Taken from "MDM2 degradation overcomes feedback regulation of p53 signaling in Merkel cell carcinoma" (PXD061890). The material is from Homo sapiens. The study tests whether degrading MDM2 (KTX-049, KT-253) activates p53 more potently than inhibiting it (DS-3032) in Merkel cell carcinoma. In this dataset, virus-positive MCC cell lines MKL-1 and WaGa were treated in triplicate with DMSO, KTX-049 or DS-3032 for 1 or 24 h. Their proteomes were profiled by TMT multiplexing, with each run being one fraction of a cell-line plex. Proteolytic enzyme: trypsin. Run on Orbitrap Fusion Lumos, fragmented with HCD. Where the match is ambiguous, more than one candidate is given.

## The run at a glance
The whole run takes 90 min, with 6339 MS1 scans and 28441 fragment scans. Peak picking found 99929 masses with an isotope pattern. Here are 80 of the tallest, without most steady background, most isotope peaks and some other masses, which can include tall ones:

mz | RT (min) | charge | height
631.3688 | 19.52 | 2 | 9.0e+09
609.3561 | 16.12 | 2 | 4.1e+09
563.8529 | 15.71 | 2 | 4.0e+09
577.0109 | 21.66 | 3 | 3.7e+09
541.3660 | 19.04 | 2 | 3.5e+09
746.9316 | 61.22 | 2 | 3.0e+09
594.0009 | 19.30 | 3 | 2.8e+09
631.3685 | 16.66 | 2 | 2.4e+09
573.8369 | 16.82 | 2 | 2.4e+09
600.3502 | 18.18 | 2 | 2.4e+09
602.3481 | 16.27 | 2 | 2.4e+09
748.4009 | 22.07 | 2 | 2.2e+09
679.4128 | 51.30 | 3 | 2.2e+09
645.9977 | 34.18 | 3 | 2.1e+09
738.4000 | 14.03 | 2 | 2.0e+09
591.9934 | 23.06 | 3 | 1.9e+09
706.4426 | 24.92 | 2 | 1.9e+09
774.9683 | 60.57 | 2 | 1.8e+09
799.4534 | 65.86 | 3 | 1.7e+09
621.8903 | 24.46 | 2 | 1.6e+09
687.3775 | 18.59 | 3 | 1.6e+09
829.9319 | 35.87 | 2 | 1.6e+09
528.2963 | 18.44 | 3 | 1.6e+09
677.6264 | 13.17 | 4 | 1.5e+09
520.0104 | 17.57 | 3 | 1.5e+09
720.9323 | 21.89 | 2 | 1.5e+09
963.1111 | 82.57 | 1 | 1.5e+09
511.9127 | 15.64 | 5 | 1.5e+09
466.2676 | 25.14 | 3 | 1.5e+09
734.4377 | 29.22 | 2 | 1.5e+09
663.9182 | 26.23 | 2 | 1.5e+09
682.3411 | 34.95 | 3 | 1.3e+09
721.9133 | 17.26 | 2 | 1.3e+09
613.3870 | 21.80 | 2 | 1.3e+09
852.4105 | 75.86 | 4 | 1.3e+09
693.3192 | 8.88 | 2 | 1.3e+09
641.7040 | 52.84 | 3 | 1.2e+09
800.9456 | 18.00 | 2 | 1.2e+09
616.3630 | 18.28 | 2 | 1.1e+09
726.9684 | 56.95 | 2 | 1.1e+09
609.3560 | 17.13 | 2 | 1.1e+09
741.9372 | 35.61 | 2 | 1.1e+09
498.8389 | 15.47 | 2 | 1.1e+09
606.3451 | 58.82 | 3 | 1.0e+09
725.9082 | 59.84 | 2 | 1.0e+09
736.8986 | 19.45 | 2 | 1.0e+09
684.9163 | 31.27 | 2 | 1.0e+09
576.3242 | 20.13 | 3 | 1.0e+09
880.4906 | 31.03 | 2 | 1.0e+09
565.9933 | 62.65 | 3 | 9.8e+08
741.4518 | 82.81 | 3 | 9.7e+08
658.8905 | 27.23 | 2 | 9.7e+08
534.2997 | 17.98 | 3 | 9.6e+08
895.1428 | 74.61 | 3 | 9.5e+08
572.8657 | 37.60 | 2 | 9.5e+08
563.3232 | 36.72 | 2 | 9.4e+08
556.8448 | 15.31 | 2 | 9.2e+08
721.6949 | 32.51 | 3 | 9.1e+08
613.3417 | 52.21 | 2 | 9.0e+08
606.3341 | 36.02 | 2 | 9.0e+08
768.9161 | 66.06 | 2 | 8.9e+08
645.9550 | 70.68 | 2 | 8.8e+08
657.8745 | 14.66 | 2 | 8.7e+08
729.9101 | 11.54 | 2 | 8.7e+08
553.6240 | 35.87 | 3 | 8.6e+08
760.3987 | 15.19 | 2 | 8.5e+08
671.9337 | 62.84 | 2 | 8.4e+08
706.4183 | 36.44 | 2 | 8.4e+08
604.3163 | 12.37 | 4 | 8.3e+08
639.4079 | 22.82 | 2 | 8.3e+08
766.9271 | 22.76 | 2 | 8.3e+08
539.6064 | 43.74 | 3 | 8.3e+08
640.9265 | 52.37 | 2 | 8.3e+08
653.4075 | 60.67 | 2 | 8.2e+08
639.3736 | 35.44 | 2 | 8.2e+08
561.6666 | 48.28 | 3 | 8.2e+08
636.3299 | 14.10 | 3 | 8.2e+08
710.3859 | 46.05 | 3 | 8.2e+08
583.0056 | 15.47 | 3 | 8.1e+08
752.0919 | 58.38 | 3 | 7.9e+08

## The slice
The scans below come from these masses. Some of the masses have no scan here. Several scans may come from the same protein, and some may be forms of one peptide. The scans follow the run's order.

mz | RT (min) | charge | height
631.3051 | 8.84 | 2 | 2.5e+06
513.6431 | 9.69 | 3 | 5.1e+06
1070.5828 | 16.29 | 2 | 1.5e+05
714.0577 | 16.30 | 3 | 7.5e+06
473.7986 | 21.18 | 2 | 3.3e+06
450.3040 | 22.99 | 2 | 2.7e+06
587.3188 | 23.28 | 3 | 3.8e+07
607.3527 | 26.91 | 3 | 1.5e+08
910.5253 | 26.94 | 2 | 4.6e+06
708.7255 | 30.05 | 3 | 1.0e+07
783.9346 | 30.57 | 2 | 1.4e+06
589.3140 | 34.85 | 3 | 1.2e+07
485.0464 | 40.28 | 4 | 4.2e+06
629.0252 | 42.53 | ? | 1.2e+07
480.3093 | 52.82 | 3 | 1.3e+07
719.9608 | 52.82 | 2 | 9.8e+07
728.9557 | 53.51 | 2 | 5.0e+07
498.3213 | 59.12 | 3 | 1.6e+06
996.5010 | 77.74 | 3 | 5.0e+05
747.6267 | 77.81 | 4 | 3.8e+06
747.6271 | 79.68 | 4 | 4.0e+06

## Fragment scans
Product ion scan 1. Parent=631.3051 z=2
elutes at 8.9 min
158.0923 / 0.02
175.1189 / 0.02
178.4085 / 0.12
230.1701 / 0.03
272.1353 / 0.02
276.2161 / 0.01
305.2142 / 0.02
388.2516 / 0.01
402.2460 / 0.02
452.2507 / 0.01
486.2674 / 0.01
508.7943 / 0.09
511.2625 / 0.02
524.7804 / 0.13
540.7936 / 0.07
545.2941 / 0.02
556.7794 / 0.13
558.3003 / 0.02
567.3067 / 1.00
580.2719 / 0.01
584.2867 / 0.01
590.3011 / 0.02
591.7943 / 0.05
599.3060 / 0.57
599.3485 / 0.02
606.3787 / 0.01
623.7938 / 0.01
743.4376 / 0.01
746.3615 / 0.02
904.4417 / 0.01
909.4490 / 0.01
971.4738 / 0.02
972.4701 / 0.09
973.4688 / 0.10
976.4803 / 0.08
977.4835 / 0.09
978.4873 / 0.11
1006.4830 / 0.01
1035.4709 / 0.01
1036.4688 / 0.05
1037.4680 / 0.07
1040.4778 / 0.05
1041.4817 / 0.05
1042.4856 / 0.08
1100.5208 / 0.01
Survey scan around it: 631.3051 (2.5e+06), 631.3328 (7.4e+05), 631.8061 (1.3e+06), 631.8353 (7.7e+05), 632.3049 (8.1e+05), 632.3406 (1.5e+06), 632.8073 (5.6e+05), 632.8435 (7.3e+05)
Interpretation: [TMTpro]-M[Oxidation]C[Carbamidomethyl]M[Oxidation]TLGGR [high, 90%]
From: Mitochondrial inner membrane m-AAA protease component AFG3L2 (AFG3L2, Q9Y4W6)
Ion assignments: y1-NH3 158.0923; y1 175.1189; y3-NH3 272.1353; intact tag 305.2142; y4 402.2460; b1 452.2507; y5-NH3 486.2674; a2 584.2867; parent-CH4SO++ 599.3060; y7-CH4SO 746.3615; b5-CH4SO 909.4490

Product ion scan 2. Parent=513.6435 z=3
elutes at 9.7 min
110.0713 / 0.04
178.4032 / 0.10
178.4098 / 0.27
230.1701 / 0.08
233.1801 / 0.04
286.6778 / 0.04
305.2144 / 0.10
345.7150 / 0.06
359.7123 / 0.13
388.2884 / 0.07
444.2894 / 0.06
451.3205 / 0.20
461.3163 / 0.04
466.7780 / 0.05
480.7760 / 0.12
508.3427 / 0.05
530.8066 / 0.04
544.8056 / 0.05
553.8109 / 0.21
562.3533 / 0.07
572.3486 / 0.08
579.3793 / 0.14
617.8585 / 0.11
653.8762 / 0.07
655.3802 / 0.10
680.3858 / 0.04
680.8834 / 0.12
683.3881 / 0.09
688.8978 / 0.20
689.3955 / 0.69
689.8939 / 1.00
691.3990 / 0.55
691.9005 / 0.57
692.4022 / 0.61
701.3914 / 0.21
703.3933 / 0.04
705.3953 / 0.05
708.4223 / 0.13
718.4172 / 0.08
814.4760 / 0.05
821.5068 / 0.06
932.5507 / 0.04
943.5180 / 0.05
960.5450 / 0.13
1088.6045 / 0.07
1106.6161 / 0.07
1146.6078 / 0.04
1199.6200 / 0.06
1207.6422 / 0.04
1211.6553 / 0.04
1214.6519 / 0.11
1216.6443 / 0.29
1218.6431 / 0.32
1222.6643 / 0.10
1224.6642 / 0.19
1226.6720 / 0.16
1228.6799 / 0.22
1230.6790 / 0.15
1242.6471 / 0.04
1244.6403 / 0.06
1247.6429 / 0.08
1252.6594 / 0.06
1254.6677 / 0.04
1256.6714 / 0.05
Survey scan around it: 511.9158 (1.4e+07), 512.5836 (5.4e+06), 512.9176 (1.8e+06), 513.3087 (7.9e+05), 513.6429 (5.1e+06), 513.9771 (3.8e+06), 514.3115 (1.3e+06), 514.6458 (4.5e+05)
Interpretation: [TMTpro]-RQEIEQK[TMTpro] [very high, 99%]
From: Pinin (PNN, Q9H307)
Ion assignments: b2-NH3++ 286.6778; intact tag 305.2144; b3++ 359.7123; y1 451.3205; b1 461.3163; y5-H2O++ 466.7780; b5++ 480.7760; y6-H2O++ 530.8066; b6++ 544.8056; y2-NH3 562.3533; b2-NH3 572.3486; y2 579.3793; y3-NH3 691.3990; b3-NH3 701.3914; y3 708.4223; b3 718.4172; b4-NH3 814.4760; y4 821.5068; a5 932.5507; b5-NH3 943.5180; b5 960.5450; b6 1088.6045

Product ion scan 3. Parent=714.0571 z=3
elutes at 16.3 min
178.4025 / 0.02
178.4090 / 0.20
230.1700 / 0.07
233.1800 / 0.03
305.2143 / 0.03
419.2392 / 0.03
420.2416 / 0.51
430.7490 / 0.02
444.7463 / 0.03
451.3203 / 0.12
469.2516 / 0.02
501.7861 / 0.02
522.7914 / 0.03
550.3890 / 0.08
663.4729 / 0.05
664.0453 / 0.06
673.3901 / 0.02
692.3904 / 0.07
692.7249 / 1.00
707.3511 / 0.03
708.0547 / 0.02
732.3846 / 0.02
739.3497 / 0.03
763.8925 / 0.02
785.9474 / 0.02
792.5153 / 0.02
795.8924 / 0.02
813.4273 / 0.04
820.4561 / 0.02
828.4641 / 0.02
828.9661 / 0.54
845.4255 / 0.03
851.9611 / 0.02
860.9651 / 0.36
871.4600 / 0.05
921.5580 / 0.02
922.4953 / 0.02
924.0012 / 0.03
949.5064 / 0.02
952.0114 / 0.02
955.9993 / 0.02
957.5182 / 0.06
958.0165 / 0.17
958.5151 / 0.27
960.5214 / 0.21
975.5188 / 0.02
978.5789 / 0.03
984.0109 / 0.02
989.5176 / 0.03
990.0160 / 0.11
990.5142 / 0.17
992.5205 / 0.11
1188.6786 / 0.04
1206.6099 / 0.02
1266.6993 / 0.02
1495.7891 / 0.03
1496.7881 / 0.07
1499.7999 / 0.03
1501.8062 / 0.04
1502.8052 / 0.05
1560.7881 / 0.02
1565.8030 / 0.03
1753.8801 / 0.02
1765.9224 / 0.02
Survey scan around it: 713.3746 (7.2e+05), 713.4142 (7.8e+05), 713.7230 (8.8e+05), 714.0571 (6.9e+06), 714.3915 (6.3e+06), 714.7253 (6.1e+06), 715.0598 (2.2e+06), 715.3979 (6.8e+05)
Interpretation: [TMTpro]-DPSQRPSM[Oxidation]EEIVK[TMTpro] [very high, 98%]
From: Mitogen-activated protein kinase kinase kinase 7 (MAP3K7, O43318)
Ion assignments: intact tag 305.2143; b1 420.2416; b5++ 444.7463; y1 451.3203; internal PSQR 469.2516; y2 550.3890; y3 663.4729; parent-CH4SO+++ 692.7249; parent-H2O+++ 708.0547; b4 732.3846; b10++ 739.3497; y4 792.5153; b11++ 795.8924; y12-CH4SO++ 828.9661; b12++ 845.4255; y12-H2O++ 851.9611; y12++ 860.9651; b5-NH3 871.4600; y5 921.5580; y8-CH4SO 1188.6786

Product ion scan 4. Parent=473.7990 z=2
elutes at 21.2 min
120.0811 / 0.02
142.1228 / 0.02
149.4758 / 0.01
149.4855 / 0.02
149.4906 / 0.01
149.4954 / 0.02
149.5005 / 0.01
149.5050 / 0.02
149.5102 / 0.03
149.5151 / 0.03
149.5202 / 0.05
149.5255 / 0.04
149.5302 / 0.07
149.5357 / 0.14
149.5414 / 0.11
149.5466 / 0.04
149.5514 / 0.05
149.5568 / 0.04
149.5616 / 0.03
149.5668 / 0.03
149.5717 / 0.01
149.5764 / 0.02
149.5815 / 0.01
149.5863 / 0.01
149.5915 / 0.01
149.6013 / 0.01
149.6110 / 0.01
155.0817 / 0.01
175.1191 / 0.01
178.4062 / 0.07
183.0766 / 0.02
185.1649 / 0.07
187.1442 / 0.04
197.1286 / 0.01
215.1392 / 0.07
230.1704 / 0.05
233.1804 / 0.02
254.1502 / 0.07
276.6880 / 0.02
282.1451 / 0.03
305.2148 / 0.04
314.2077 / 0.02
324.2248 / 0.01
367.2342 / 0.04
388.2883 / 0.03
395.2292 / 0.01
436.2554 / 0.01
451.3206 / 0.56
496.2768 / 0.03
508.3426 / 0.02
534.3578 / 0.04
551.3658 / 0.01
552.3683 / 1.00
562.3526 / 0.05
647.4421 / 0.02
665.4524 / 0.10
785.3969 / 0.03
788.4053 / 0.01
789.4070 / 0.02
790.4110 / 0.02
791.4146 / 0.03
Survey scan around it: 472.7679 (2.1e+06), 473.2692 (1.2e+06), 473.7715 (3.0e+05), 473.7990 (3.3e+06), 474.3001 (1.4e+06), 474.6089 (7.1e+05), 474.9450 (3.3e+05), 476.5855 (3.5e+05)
Interpretation: unknown

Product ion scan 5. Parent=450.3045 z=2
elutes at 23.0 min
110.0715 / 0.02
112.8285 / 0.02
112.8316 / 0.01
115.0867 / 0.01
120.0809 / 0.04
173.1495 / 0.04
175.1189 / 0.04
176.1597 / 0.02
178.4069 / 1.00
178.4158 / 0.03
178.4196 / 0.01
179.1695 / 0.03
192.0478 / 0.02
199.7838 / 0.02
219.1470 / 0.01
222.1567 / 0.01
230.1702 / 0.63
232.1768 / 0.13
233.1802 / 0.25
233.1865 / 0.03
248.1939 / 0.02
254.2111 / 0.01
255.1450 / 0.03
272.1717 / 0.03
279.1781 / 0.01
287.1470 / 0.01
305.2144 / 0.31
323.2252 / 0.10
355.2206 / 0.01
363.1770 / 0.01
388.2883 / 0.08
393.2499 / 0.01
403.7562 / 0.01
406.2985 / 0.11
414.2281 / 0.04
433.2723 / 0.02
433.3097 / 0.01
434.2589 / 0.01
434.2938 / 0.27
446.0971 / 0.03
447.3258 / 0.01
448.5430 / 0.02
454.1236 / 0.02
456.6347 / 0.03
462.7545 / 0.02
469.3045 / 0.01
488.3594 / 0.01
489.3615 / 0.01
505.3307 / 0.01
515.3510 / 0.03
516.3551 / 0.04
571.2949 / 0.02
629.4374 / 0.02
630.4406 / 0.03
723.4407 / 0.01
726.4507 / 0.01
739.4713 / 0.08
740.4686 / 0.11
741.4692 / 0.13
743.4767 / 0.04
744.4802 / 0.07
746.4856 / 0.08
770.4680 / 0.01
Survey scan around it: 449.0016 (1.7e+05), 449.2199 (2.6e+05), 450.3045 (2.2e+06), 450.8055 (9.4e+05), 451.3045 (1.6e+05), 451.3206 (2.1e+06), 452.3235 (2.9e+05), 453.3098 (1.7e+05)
Interpretation: not identified

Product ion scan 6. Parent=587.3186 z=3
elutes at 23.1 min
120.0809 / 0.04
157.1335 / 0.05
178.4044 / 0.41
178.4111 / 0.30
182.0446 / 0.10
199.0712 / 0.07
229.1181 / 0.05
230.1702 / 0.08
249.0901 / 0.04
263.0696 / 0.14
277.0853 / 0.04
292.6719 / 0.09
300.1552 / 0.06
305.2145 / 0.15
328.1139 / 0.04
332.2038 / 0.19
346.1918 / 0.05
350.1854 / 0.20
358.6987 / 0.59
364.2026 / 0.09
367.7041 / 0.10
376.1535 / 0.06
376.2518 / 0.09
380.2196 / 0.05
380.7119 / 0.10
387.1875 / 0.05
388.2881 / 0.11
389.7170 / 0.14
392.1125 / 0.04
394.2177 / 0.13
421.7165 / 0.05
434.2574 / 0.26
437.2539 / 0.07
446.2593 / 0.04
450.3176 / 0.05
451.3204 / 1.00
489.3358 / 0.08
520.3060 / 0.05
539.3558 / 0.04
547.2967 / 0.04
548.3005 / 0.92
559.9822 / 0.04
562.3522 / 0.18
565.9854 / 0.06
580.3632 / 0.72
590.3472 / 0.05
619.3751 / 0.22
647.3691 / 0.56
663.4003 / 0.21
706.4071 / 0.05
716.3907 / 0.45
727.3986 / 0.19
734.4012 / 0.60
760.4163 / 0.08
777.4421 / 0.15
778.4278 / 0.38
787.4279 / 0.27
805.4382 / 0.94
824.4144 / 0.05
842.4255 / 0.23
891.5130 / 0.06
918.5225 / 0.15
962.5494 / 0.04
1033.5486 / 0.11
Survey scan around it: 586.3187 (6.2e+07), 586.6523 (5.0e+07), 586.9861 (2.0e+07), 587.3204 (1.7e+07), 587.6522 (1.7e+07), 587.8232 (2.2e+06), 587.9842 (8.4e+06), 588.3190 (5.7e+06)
Interpretation: [TMTpro]-ENVSALDM[Oxidation]EK[TMTpro] [very high, 99%]
From: Pinin (PNN, Q9H307)
Ion assignments: internal LD 229.1181; internal M[Oxidation]E-CO 249.0901; internal DM[Oxidation] 263.0696; internal M[Oxidation]E 277.0853; internal ALD 300.1552; intact tag 305.2145; y3-CH4SO++ 332.2038; y3++ 364.2026; internal LDM[Oxidation] 376.1535; internal SALD 387.1875; y4-CH4SO++ 389.7170; internal DM[Oxidation]E 392.1125; y4++ 421.7165; b1 434.2574; y1 451.3204; a2 520.3060; b2 548.3005; y2-H2O 562.3522; parent-CH4SO+++ 565.9854; y2 580.3632; a3 619.3751; b3 647.3691; y3-CH4SO 663.4003; a4 706.4071; b4-H2O 716.3907; y3 727.3986; b4 734.4012; a5 777.4421; y4-CH4SO 778.4278; b5-H2O 787.4279; b5 805.4382; y4-H2O 824.4144; y4 842.4255; y5-CH4SO 891.5130; b6 918.5225; y6-CH4SO 962.5494; b7 1033.5486

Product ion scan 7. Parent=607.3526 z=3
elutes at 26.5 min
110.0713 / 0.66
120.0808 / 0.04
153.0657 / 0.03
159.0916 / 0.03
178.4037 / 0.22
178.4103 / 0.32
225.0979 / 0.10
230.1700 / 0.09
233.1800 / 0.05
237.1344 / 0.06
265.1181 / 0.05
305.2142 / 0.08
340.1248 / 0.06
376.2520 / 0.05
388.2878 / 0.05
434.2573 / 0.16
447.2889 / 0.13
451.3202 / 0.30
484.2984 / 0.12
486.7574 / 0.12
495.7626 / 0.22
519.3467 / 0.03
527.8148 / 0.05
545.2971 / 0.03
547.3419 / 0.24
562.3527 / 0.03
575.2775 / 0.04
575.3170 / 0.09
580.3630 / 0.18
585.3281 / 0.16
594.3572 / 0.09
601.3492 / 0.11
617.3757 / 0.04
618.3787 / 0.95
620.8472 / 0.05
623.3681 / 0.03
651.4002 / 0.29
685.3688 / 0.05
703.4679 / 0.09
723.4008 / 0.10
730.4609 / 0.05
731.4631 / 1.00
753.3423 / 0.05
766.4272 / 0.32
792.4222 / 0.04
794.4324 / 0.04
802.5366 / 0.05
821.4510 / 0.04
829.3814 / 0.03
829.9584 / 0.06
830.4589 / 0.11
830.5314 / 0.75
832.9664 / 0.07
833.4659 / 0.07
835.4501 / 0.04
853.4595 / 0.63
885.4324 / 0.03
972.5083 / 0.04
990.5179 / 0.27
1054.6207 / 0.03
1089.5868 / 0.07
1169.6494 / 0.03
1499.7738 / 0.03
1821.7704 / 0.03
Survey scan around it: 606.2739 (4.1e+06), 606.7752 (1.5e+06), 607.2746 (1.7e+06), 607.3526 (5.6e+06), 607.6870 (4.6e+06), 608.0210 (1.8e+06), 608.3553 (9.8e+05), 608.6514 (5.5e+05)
Interpretation: [TMTpro]-EIAIVHSDAEK[TMTpro] [very high, 99%]
From: Pinin (PNN, Q9H307)
Ion assignments: H immonium 110.0713; internal HS 225.0979; internal VH 237.1344; intact tag 305.2142; internal HSD 340.1248; b1 434.2573; y1 451.3202; b6++ 484.2984; y6-H2O++ 486.7574; y6++ 495.7626; a2 519.3467; b7++ 527.8148; y7++ 545.2971; b2 547.3419; y2-H2O 562.3527; y2 580.3630; b8++ 585.3281; parent-H2O+++ 601.3492; b3 618.3787; b9++ 620.8472; y3 651.4002; b10++ 685.3688; a4 703.4679; b4 731.4631; y4 766.4272; a5 802.5366; b5 830.5314; y5-H2O 835.4501; y5 853.4595; y6-H2O 972.5083; y6 990.5179; b7 1054.6207; y7 1089.5868; b8 1169.6494

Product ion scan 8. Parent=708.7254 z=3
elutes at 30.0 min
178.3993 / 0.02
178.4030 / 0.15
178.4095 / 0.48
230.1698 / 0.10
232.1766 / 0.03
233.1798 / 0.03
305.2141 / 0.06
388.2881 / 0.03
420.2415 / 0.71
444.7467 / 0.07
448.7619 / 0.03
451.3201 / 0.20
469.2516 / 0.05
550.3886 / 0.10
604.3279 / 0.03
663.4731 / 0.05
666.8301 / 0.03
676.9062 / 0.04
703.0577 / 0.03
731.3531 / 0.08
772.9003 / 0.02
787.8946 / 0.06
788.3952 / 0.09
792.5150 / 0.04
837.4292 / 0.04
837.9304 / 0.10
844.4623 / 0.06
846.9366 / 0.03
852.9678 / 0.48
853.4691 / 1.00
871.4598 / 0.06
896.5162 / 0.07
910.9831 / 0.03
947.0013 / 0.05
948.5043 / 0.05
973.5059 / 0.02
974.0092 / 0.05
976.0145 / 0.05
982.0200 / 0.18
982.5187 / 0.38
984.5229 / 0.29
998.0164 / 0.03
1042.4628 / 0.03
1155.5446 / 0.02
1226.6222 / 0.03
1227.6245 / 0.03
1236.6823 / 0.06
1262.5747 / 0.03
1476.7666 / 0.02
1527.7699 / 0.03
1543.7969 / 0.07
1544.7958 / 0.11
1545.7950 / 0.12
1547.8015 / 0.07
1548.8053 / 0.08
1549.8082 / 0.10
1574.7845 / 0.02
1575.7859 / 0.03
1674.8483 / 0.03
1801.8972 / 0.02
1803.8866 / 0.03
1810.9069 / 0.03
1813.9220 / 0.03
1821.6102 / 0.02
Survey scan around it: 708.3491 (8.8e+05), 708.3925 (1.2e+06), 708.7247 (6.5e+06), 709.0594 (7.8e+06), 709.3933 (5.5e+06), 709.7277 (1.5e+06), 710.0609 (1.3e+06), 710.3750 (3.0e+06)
Against scan 3, this peptide measures about 16.00 Da lighter. Shared peaks include scan 3's b1, b5++, y1, y2, y3 and y4. Moved by the same mass, divided by the ion's charge: that scan's b10++ to 731.3531, b11++ to 787.8946, b12++ to 837.4292, y12++ to 852.9678.
Interpretation: [TMTpro]-DPSQRPSMEEIVK[TMTpro] [very high, 99%]
From: Mitogen-activated protein kinase kinase kinase 7 (MAP3K7, O43318)
Ion assignments: intact tag 305.2141; b1 420.2415; b5++ 444.7467; y1 451.3201; internal PSQR 469.2516; y2 550.3886; b3 604.3279; y3 663.4731; b9++ 666.8301; b10++ 731.3531; b11++ 787.8946; b11++ iso1 788.3952; y4 792.5150; b12++ 837.4292; y12-NH3++ 844.4623; y12++ 852.9678; b5-NH3 871.4598; y8 1236.6823; b11 1574.7845; b11 iso1 1575.7859

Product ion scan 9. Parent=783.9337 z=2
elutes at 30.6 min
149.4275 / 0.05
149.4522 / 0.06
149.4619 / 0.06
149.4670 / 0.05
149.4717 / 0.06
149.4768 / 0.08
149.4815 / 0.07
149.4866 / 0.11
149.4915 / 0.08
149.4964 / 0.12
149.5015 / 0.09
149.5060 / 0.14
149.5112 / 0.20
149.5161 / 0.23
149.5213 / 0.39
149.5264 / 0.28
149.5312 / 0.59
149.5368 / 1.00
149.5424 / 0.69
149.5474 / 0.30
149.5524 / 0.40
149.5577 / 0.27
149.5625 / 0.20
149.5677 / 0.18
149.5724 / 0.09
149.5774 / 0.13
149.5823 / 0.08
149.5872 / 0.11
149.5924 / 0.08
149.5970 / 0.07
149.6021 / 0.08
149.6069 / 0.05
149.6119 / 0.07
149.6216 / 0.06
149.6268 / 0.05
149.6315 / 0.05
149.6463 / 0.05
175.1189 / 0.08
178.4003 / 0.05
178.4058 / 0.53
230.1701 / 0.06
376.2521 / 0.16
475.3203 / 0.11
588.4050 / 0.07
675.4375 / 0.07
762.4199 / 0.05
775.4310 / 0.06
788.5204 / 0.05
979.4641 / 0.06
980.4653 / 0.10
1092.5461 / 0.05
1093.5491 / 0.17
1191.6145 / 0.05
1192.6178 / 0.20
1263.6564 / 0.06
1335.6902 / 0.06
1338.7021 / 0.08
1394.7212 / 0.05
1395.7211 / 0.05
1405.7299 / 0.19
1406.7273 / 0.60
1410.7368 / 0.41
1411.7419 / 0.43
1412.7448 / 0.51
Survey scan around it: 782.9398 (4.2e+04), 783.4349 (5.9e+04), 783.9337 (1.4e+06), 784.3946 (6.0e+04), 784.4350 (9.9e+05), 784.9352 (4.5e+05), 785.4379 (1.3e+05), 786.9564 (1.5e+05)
Interpretation: [TMTpro]-AVLSLC[Carbamidomethyl]QQTSR [high, 90%]
From: Leucine-rich repeat protein 1 (LRR1, Q96L50)
Ion assignments: y1 175.1189; b1 376.2521; b2 475.3203; b3 588.4050; b4 675.4375; b5 788.5204; y8 979.4641; y9 1092.5461; y10 1191.6145

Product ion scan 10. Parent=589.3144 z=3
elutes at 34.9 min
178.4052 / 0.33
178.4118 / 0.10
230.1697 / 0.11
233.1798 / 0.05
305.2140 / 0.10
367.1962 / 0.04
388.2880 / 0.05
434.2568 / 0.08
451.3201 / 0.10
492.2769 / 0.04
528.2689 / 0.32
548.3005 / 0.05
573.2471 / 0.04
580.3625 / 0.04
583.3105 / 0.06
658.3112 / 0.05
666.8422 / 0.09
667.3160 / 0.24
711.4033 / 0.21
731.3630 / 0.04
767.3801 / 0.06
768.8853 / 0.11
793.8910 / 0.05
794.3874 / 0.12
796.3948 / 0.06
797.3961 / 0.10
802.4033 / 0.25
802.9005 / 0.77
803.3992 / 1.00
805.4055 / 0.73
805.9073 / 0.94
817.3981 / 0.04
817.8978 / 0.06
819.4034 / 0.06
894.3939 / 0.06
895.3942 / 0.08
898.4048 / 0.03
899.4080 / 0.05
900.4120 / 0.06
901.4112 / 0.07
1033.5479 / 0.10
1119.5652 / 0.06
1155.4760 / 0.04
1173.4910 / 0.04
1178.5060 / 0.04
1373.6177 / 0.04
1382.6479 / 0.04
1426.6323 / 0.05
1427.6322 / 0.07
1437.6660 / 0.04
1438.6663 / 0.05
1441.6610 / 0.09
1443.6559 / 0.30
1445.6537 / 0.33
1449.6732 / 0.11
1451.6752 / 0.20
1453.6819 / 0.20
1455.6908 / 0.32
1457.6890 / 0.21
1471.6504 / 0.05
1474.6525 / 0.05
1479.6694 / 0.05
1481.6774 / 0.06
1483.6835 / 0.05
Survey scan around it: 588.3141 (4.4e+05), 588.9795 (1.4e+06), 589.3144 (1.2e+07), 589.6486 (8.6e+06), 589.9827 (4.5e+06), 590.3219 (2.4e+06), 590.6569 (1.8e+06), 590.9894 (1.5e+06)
Interpretation: [TMTpro]-ENVSALDMEK[TMTpro] with a sodium ion in place of a proton (+21.982 Da) (unlocalised) [low, 40%]
From: Pinin (PNN, Q9H307), if the peptide is right
Ion assignments: intact tag 305.2140; b1 434.2568; y1 451.3201; b2 548.3005; y2 580.3625; parent-H2O+++ 583.3105; y9++ 666.8422; y3 711.4033; y7 1119.5652

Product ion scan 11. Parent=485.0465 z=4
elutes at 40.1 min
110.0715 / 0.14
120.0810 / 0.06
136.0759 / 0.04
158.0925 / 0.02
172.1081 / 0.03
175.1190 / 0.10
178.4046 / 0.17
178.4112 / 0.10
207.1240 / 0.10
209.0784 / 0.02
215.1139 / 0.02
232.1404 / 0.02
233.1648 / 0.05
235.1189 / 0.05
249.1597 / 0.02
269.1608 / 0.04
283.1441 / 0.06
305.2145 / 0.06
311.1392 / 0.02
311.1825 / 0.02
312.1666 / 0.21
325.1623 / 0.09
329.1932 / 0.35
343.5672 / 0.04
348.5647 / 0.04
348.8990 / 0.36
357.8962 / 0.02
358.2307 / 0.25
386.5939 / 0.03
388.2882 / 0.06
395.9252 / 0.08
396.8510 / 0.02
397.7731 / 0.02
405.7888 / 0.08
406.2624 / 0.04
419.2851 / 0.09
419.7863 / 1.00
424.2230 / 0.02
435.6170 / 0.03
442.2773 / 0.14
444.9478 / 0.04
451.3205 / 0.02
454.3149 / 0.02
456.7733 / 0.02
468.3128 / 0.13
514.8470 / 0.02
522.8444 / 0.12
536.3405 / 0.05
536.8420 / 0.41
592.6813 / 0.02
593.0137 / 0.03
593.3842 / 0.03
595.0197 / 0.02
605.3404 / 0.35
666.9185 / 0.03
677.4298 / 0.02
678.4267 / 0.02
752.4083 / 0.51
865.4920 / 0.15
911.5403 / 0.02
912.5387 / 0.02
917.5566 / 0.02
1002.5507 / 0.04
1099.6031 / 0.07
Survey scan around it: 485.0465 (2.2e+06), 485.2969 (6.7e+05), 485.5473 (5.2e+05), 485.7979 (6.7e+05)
Interpretation: [TMTpro]-TK[TMTpro]PHLFYIPGR [very high, 99%]
From: Pinin (PNN, Q9H307)
Ion assignments: H immonium 110.0715; F immonium 120.0810; Y immonium 136.0759; y1-NH3 158.0925; y1 175.1190; internal PH-CO 207.1240; y2-NH3 215.1139; y2 232.1404; internal PH 235.1189; internal FY-CO 283.1441; intact tag 305.2145; internal FY 311.1392; y3-H2O 311.1825; y3-NH3 312.1666; y3 329.1932; b4+++ 358.2307; b5+++ 395.9252; b1 406.2624; b2++ 419.7863; internal LFY 424.2230; y4 442.2773; b6+++ 444.9478; b3++ 468.3128; b4++ 536.8420; b5++ 593.3842; y5 605.3404; b6++ 666.9185; y6 752.4083; y7 865.4920; y8 1002.5507; y9 1099.6031

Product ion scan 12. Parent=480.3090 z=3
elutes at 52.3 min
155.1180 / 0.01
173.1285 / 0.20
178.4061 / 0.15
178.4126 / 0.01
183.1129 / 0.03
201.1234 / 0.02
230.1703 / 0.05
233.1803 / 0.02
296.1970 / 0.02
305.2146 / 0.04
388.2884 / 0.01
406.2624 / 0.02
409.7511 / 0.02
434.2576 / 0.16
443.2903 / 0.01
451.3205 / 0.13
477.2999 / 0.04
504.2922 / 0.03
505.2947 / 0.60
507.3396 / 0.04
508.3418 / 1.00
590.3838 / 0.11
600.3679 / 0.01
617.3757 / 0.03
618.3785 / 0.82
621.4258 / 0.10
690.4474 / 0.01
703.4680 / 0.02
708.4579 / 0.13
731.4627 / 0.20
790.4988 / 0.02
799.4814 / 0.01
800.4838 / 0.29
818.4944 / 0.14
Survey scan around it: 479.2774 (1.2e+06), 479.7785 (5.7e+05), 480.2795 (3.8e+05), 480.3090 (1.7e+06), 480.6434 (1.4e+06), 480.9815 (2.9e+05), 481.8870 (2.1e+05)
Interpretation: [TMTpro]-EALLSIGK[TMTpro] [very high, 99%]
From: Protein FAM136A (FAM136A, Q96C01)
Ion assignments: internal LS-CO 173.1285; internal LS-H2O 183.1129; internal LS 201.1234; intact tag 305.2146; a1 406.2624; b1 434.2576; y1 451.3205; a2 477.2999; b2 505.2947; y2 508.3418; a3 590.3838; b3-H2O 600.3679; b3 618.3785; y3 621.4258; y4-H2O 690.4474; a4 703.4680; y4 708.4579; b4 731.4627; a5 790.4988; b5-H2O 800.4838; b5 818.4944

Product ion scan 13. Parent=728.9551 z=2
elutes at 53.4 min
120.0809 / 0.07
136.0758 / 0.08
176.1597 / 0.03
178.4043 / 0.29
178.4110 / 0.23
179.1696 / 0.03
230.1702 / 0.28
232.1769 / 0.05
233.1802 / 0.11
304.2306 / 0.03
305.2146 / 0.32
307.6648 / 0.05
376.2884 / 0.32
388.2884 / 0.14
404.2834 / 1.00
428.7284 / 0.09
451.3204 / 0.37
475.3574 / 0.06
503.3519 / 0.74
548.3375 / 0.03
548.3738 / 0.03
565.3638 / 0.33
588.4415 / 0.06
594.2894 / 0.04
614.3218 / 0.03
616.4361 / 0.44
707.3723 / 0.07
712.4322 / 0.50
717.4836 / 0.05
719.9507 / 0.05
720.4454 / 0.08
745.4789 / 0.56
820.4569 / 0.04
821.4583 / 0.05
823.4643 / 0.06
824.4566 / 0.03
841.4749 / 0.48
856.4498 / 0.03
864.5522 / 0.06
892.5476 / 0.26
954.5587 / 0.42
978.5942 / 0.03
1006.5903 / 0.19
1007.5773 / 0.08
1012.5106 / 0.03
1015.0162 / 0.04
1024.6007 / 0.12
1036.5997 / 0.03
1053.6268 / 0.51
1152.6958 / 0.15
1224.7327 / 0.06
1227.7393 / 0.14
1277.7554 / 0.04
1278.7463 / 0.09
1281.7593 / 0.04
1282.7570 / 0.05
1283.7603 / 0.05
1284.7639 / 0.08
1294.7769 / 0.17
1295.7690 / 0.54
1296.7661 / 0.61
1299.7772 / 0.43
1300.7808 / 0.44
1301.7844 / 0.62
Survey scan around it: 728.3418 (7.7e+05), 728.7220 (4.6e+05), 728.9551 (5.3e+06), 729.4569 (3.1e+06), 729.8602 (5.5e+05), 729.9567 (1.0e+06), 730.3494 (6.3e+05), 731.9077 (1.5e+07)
Interpretation: [TMTpro]-VVIEFNK[TMTpro] [very high, 99%]
From: Myosin light chain 6B (MYL6B, P14649)
Ion assignments: F immonium 120.0809; intact tag 305.2146; a1 376.2884; b1 404.2834; y1 451.3204; a2 475.3574; b2 503.3519; y2-NH3 548.3375; y2 565.3638; a3 588.4415; b3 616.4361; y3 712.4322; a4 717.4836; parent-H2O++ 719.9507; parent-NH3++ 720.4454; b4 745.4789; y4-H2O 823.4643; y4 841.4749; a5 864.5522; b5 892.5476; y5 954.5587; a6 978.5942; b6 1006.5903; y6-NH3 1036.5997; y6 1053.6268

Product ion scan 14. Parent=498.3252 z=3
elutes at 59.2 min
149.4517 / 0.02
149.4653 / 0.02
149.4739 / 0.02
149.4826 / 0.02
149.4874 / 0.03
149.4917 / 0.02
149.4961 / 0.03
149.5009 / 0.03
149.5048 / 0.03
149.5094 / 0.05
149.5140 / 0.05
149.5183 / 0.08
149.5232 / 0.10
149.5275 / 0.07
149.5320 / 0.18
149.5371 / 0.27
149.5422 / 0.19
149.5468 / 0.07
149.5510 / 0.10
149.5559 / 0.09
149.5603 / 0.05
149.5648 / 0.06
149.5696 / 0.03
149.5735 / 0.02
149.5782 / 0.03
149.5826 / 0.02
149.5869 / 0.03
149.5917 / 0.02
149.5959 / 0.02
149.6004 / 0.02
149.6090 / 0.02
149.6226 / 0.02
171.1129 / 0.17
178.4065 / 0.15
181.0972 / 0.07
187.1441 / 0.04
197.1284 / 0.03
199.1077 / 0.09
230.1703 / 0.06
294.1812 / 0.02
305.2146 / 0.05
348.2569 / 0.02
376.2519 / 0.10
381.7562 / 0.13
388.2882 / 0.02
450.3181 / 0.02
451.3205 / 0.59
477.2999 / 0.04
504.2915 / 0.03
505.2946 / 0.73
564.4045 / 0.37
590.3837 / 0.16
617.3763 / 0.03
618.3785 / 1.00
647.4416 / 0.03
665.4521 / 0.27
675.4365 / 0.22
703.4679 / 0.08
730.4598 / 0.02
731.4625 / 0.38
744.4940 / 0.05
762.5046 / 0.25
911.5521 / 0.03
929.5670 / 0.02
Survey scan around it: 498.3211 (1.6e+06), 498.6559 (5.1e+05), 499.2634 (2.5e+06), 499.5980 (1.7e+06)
Interpretation: [TMTpro]-AELLPTIK[TMTpro] [very high, 99%]
From: GPI inositol-deacylase (PGAP1, Q75T13)
Ion assignments: internal PT-CO 171.1129; internal PT-H2O 181.0972; internal PT 199.1077; intact tag 305.2146; a1 348.2569; b1 376.2519; y4++ 381.7562; y1 451.3205; a2 477.2999; b2 505.2946; y2 564.4045; a3 590.3837; b3 618.3785; y3-H2O 647.4416; y3 665.4521; a4 703.4679; b4 731.4625; y4-H2O 744.4940; y4 762.5046; b6-H2O 911.5521; b6 929.5670

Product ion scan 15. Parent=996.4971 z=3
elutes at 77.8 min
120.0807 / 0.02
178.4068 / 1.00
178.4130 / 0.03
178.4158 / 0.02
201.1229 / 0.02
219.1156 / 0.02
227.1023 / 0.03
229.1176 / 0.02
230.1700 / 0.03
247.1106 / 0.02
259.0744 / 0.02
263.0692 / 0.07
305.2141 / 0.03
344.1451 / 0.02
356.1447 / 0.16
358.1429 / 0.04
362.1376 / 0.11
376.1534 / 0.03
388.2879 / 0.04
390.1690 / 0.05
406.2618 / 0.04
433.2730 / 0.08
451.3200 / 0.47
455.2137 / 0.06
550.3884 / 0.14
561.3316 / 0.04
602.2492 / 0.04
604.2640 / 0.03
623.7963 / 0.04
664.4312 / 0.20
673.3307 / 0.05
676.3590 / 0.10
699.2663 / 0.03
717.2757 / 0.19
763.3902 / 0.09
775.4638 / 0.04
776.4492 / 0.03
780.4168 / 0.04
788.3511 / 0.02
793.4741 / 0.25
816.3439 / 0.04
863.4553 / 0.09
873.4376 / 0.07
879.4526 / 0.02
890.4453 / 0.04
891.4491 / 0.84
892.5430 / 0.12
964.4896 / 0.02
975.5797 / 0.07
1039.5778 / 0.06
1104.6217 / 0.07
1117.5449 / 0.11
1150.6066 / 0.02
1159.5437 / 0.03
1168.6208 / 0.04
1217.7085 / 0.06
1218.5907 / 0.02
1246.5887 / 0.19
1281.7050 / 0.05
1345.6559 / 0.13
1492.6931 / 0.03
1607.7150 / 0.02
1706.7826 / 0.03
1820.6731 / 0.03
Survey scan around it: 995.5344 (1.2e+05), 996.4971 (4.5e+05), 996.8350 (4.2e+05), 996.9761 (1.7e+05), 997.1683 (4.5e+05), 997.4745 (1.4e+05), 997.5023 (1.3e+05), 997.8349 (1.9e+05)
Interpretation: [TMTpro]-QQDSQPEEVM[Oxidation]DVLEM[Oxidation]VENVK[TMTpro] [very high, 99%]
From: Pinin (PNN, Q9H307)
Ion assignments: internal EV-CO 201.1229; internal VM[Oxidation]-CO 219.1156; internal PE 227.1023; internal EV 229.1176; internal VM[Oxidation] 247.1106; internal M[Oxidation]D 263.0692; intact tag 305.2141; internal PEE 356.1447; internal EVM[Oxidation]-H2O 358.1429; internal VM[Oxidation]D 362.1376; internal EVM[Oxidation] 376.1534; internal LEM[Oxidation] 390.1690; b1 433.2730; y1 451.3200; internal PEEV 455.2137; y2 550.3884; b2 561.3316; internal PEEVM[Oxidation] 602.2492; y3 664.4312; b3 676.3590; internal PEEVM[Oxidation]D 717.2757; b4 763.3902; y4-H2O 775.4638; y4-NH3 776.4492; y4 793.4741; a5 863.4553; b5-H2O 873.4376; b5 891.4491; y5 892.5430; y6-CH4SO 975.5797; y6 1039.5778; y7-CH4SO 1104.6217; b7 1117.5449; y7-H2O 1150.6066; y7 1168.6208; y8-CH4SO 1217.7085; a8 1218.5907; b8 1246.5887; y8 1281.7050; b9 1345.6559; b10 1492.6931; b11 1607.7150; b12 1706.7826

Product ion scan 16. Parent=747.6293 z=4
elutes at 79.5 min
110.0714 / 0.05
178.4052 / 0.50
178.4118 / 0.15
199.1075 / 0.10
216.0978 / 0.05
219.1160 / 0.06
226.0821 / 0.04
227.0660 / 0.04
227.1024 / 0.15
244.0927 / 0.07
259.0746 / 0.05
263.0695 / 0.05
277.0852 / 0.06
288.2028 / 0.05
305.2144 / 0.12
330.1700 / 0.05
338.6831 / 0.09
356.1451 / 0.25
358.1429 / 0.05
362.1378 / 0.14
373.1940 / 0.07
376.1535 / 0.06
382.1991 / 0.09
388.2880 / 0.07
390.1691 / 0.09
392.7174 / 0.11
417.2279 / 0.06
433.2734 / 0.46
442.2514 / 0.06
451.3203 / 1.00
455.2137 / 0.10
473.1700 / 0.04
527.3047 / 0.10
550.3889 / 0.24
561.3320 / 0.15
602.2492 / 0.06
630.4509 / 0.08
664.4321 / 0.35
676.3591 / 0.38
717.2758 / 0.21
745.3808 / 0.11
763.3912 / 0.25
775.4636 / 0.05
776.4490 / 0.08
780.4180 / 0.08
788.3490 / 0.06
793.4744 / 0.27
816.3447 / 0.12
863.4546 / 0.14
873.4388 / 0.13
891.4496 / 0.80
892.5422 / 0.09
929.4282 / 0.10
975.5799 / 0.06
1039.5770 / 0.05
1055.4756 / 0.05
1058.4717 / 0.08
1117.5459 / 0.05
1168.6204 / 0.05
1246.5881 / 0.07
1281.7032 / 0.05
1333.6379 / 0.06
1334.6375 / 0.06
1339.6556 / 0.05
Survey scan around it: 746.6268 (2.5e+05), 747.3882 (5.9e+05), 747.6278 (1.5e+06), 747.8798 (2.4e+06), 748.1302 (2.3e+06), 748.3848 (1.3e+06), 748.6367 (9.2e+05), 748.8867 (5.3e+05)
The same neutral mass as scan 15, in a different charge state, but 2 min later. The peaks in common include that scan's y1, y2, y3, y4, y5, y6, y7 and y8.
Interpretation: [TMTpro]-QQDSQPEEVM[Oxidation]DVLEM[Oxidation]VENVK[TMTpro] [very high, 99%]
From: Pinin (PNN, Q9H307)
Ion assignments: internal PE-CO 199.1075; internal SQ 216.0978; internal PE 227.1024; internal QD 244.0927; internal EM[Oxidation]-H2O 259.0746; internal M[Oxidation]D 263.0695; internal EM[Oxidation] 277.0852; intact tag 305.2144; internal PEE 356.1451; internal EVM[Oxidation]-H2O 358.1429; internal VM[Oxidation]D 362.1378; internal EVM[Oxidation] 376.1535; internal LEM[Oxidation] 390.1691; b1 433.2734; y1 451.3203; internal PEEV 455.2137; y2 550.3889; b2 561.3320; internal PEEVM[Oxidation] 602.2492; y3 664.4321; b3 676.3591; internal PEEVM[Oxidation]D 717.2758; b4-H2O 745.3808; b4 763.3912; y4-H2O 775.4636; y4-NH3 776.4490; y4 793.4744; a5 863.4546; b5-H2O 873.4388; b5 891.4496; y5 892.5422; y6-CH4SO 975.5799; y6 1039.5770; b7 1117.5459; y7 1168.6204; b8 1246.5881; y8 1281.7032

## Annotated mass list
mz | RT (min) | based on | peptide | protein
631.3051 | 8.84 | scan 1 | [TMTpro]-M[Oxidation]C[Carbamidomethyl]M[Oxidation]TLGGR | AFG3L2
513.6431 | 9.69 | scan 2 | [TMTpro]-RQEIEQK[TMTpro] | PNN
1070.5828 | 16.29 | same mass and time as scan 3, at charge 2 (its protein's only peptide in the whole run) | [TMTpro]-DPSQRPSM[Oxidation]EEIVK[TMTpro] | MAP3K7 (rests on one peptide)
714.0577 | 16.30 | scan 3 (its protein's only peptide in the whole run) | [TMTpro]-DPSQRPSM[Oxidation]EEIVK[TMTpro] | MAP3K7 (rests on one peptide)
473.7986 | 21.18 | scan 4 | unassigned | -
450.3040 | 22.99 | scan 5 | unassigned | -
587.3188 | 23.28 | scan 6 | [TMTpro]-ENVSALDM[Oxidation]EK[TMTpro] | PNN
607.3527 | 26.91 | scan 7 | [TMTpro]-EIAIVHSDAEK[TMTpro] | PNN
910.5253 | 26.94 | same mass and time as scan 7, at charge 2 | [TMTpro]-EIAIVHSDAEK[TMTpro] | PNN
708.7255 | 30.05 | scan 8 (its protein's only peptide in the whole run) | [TMTpro]-DPSQRPSMEEIVK[TMTpro] | MAP3K7 (rests on one peptide)
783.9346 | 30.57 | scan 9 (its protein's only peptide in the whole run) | [TMTpro]-AVLSLC[Carbamidomethyl]QQTSR | LRR1 (rests on one peptide)
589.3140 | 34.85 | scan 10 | [TMTpro]-ENVSALDMEK[TMTpro] + a sodium ion in place of a proton (+21.982 Da) (site open) (only a guess) | PNN, if the peptide is right
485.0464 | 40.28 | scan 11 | [TMTpro]-TK[TMTpro]PHLFYIPGR | PNN
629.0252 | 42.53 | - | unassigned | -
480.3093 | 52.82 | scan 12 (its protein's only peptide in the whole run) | [TMTpro]-EALLSIGK[TMTpro] | FAM136A (rests on one peptide)
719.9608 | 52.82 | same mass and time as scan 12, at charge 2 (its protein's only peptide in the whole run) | [TMTpro]-EALLSIGK[TMTpro] | FAM136A (rests on one peptide)
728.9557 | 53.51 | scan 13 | [TMTpro]-VVIEFNK[TMTpro] | MYL6B
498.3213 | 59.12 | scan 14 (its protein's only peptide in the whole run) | [TMTpro]-AELLPTIK[TMTpro] | PGAP1 (rests on one peptide)
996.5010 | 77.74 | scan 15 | [TMTpro]-QQDSQPEEVM[Oxidation]DVLEM[Oxidation]VENVK[TMTpro] | PNN
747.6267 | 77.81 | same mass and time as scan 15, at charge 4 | [TMTpro]-QQDSQPEEVM[Oxidation]DVLEM[Oxidation]VENVK[TMTpro] | PNN
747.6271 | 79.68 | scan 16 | [TMTpro]-QQDSQPEEVM[Oxidation]DVLEM[Oxidation]VENVK[TMTpro] | PNN

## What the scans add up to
- Scans 2, 6, 7, 11, 15 and 16: 5 peptides of Pinin (PNN, Q9H307). These scans cover residues 170-176, 237-247, 341-351, 378-397 and 447-456 of its 717 residues. Scan 10 may belong here too.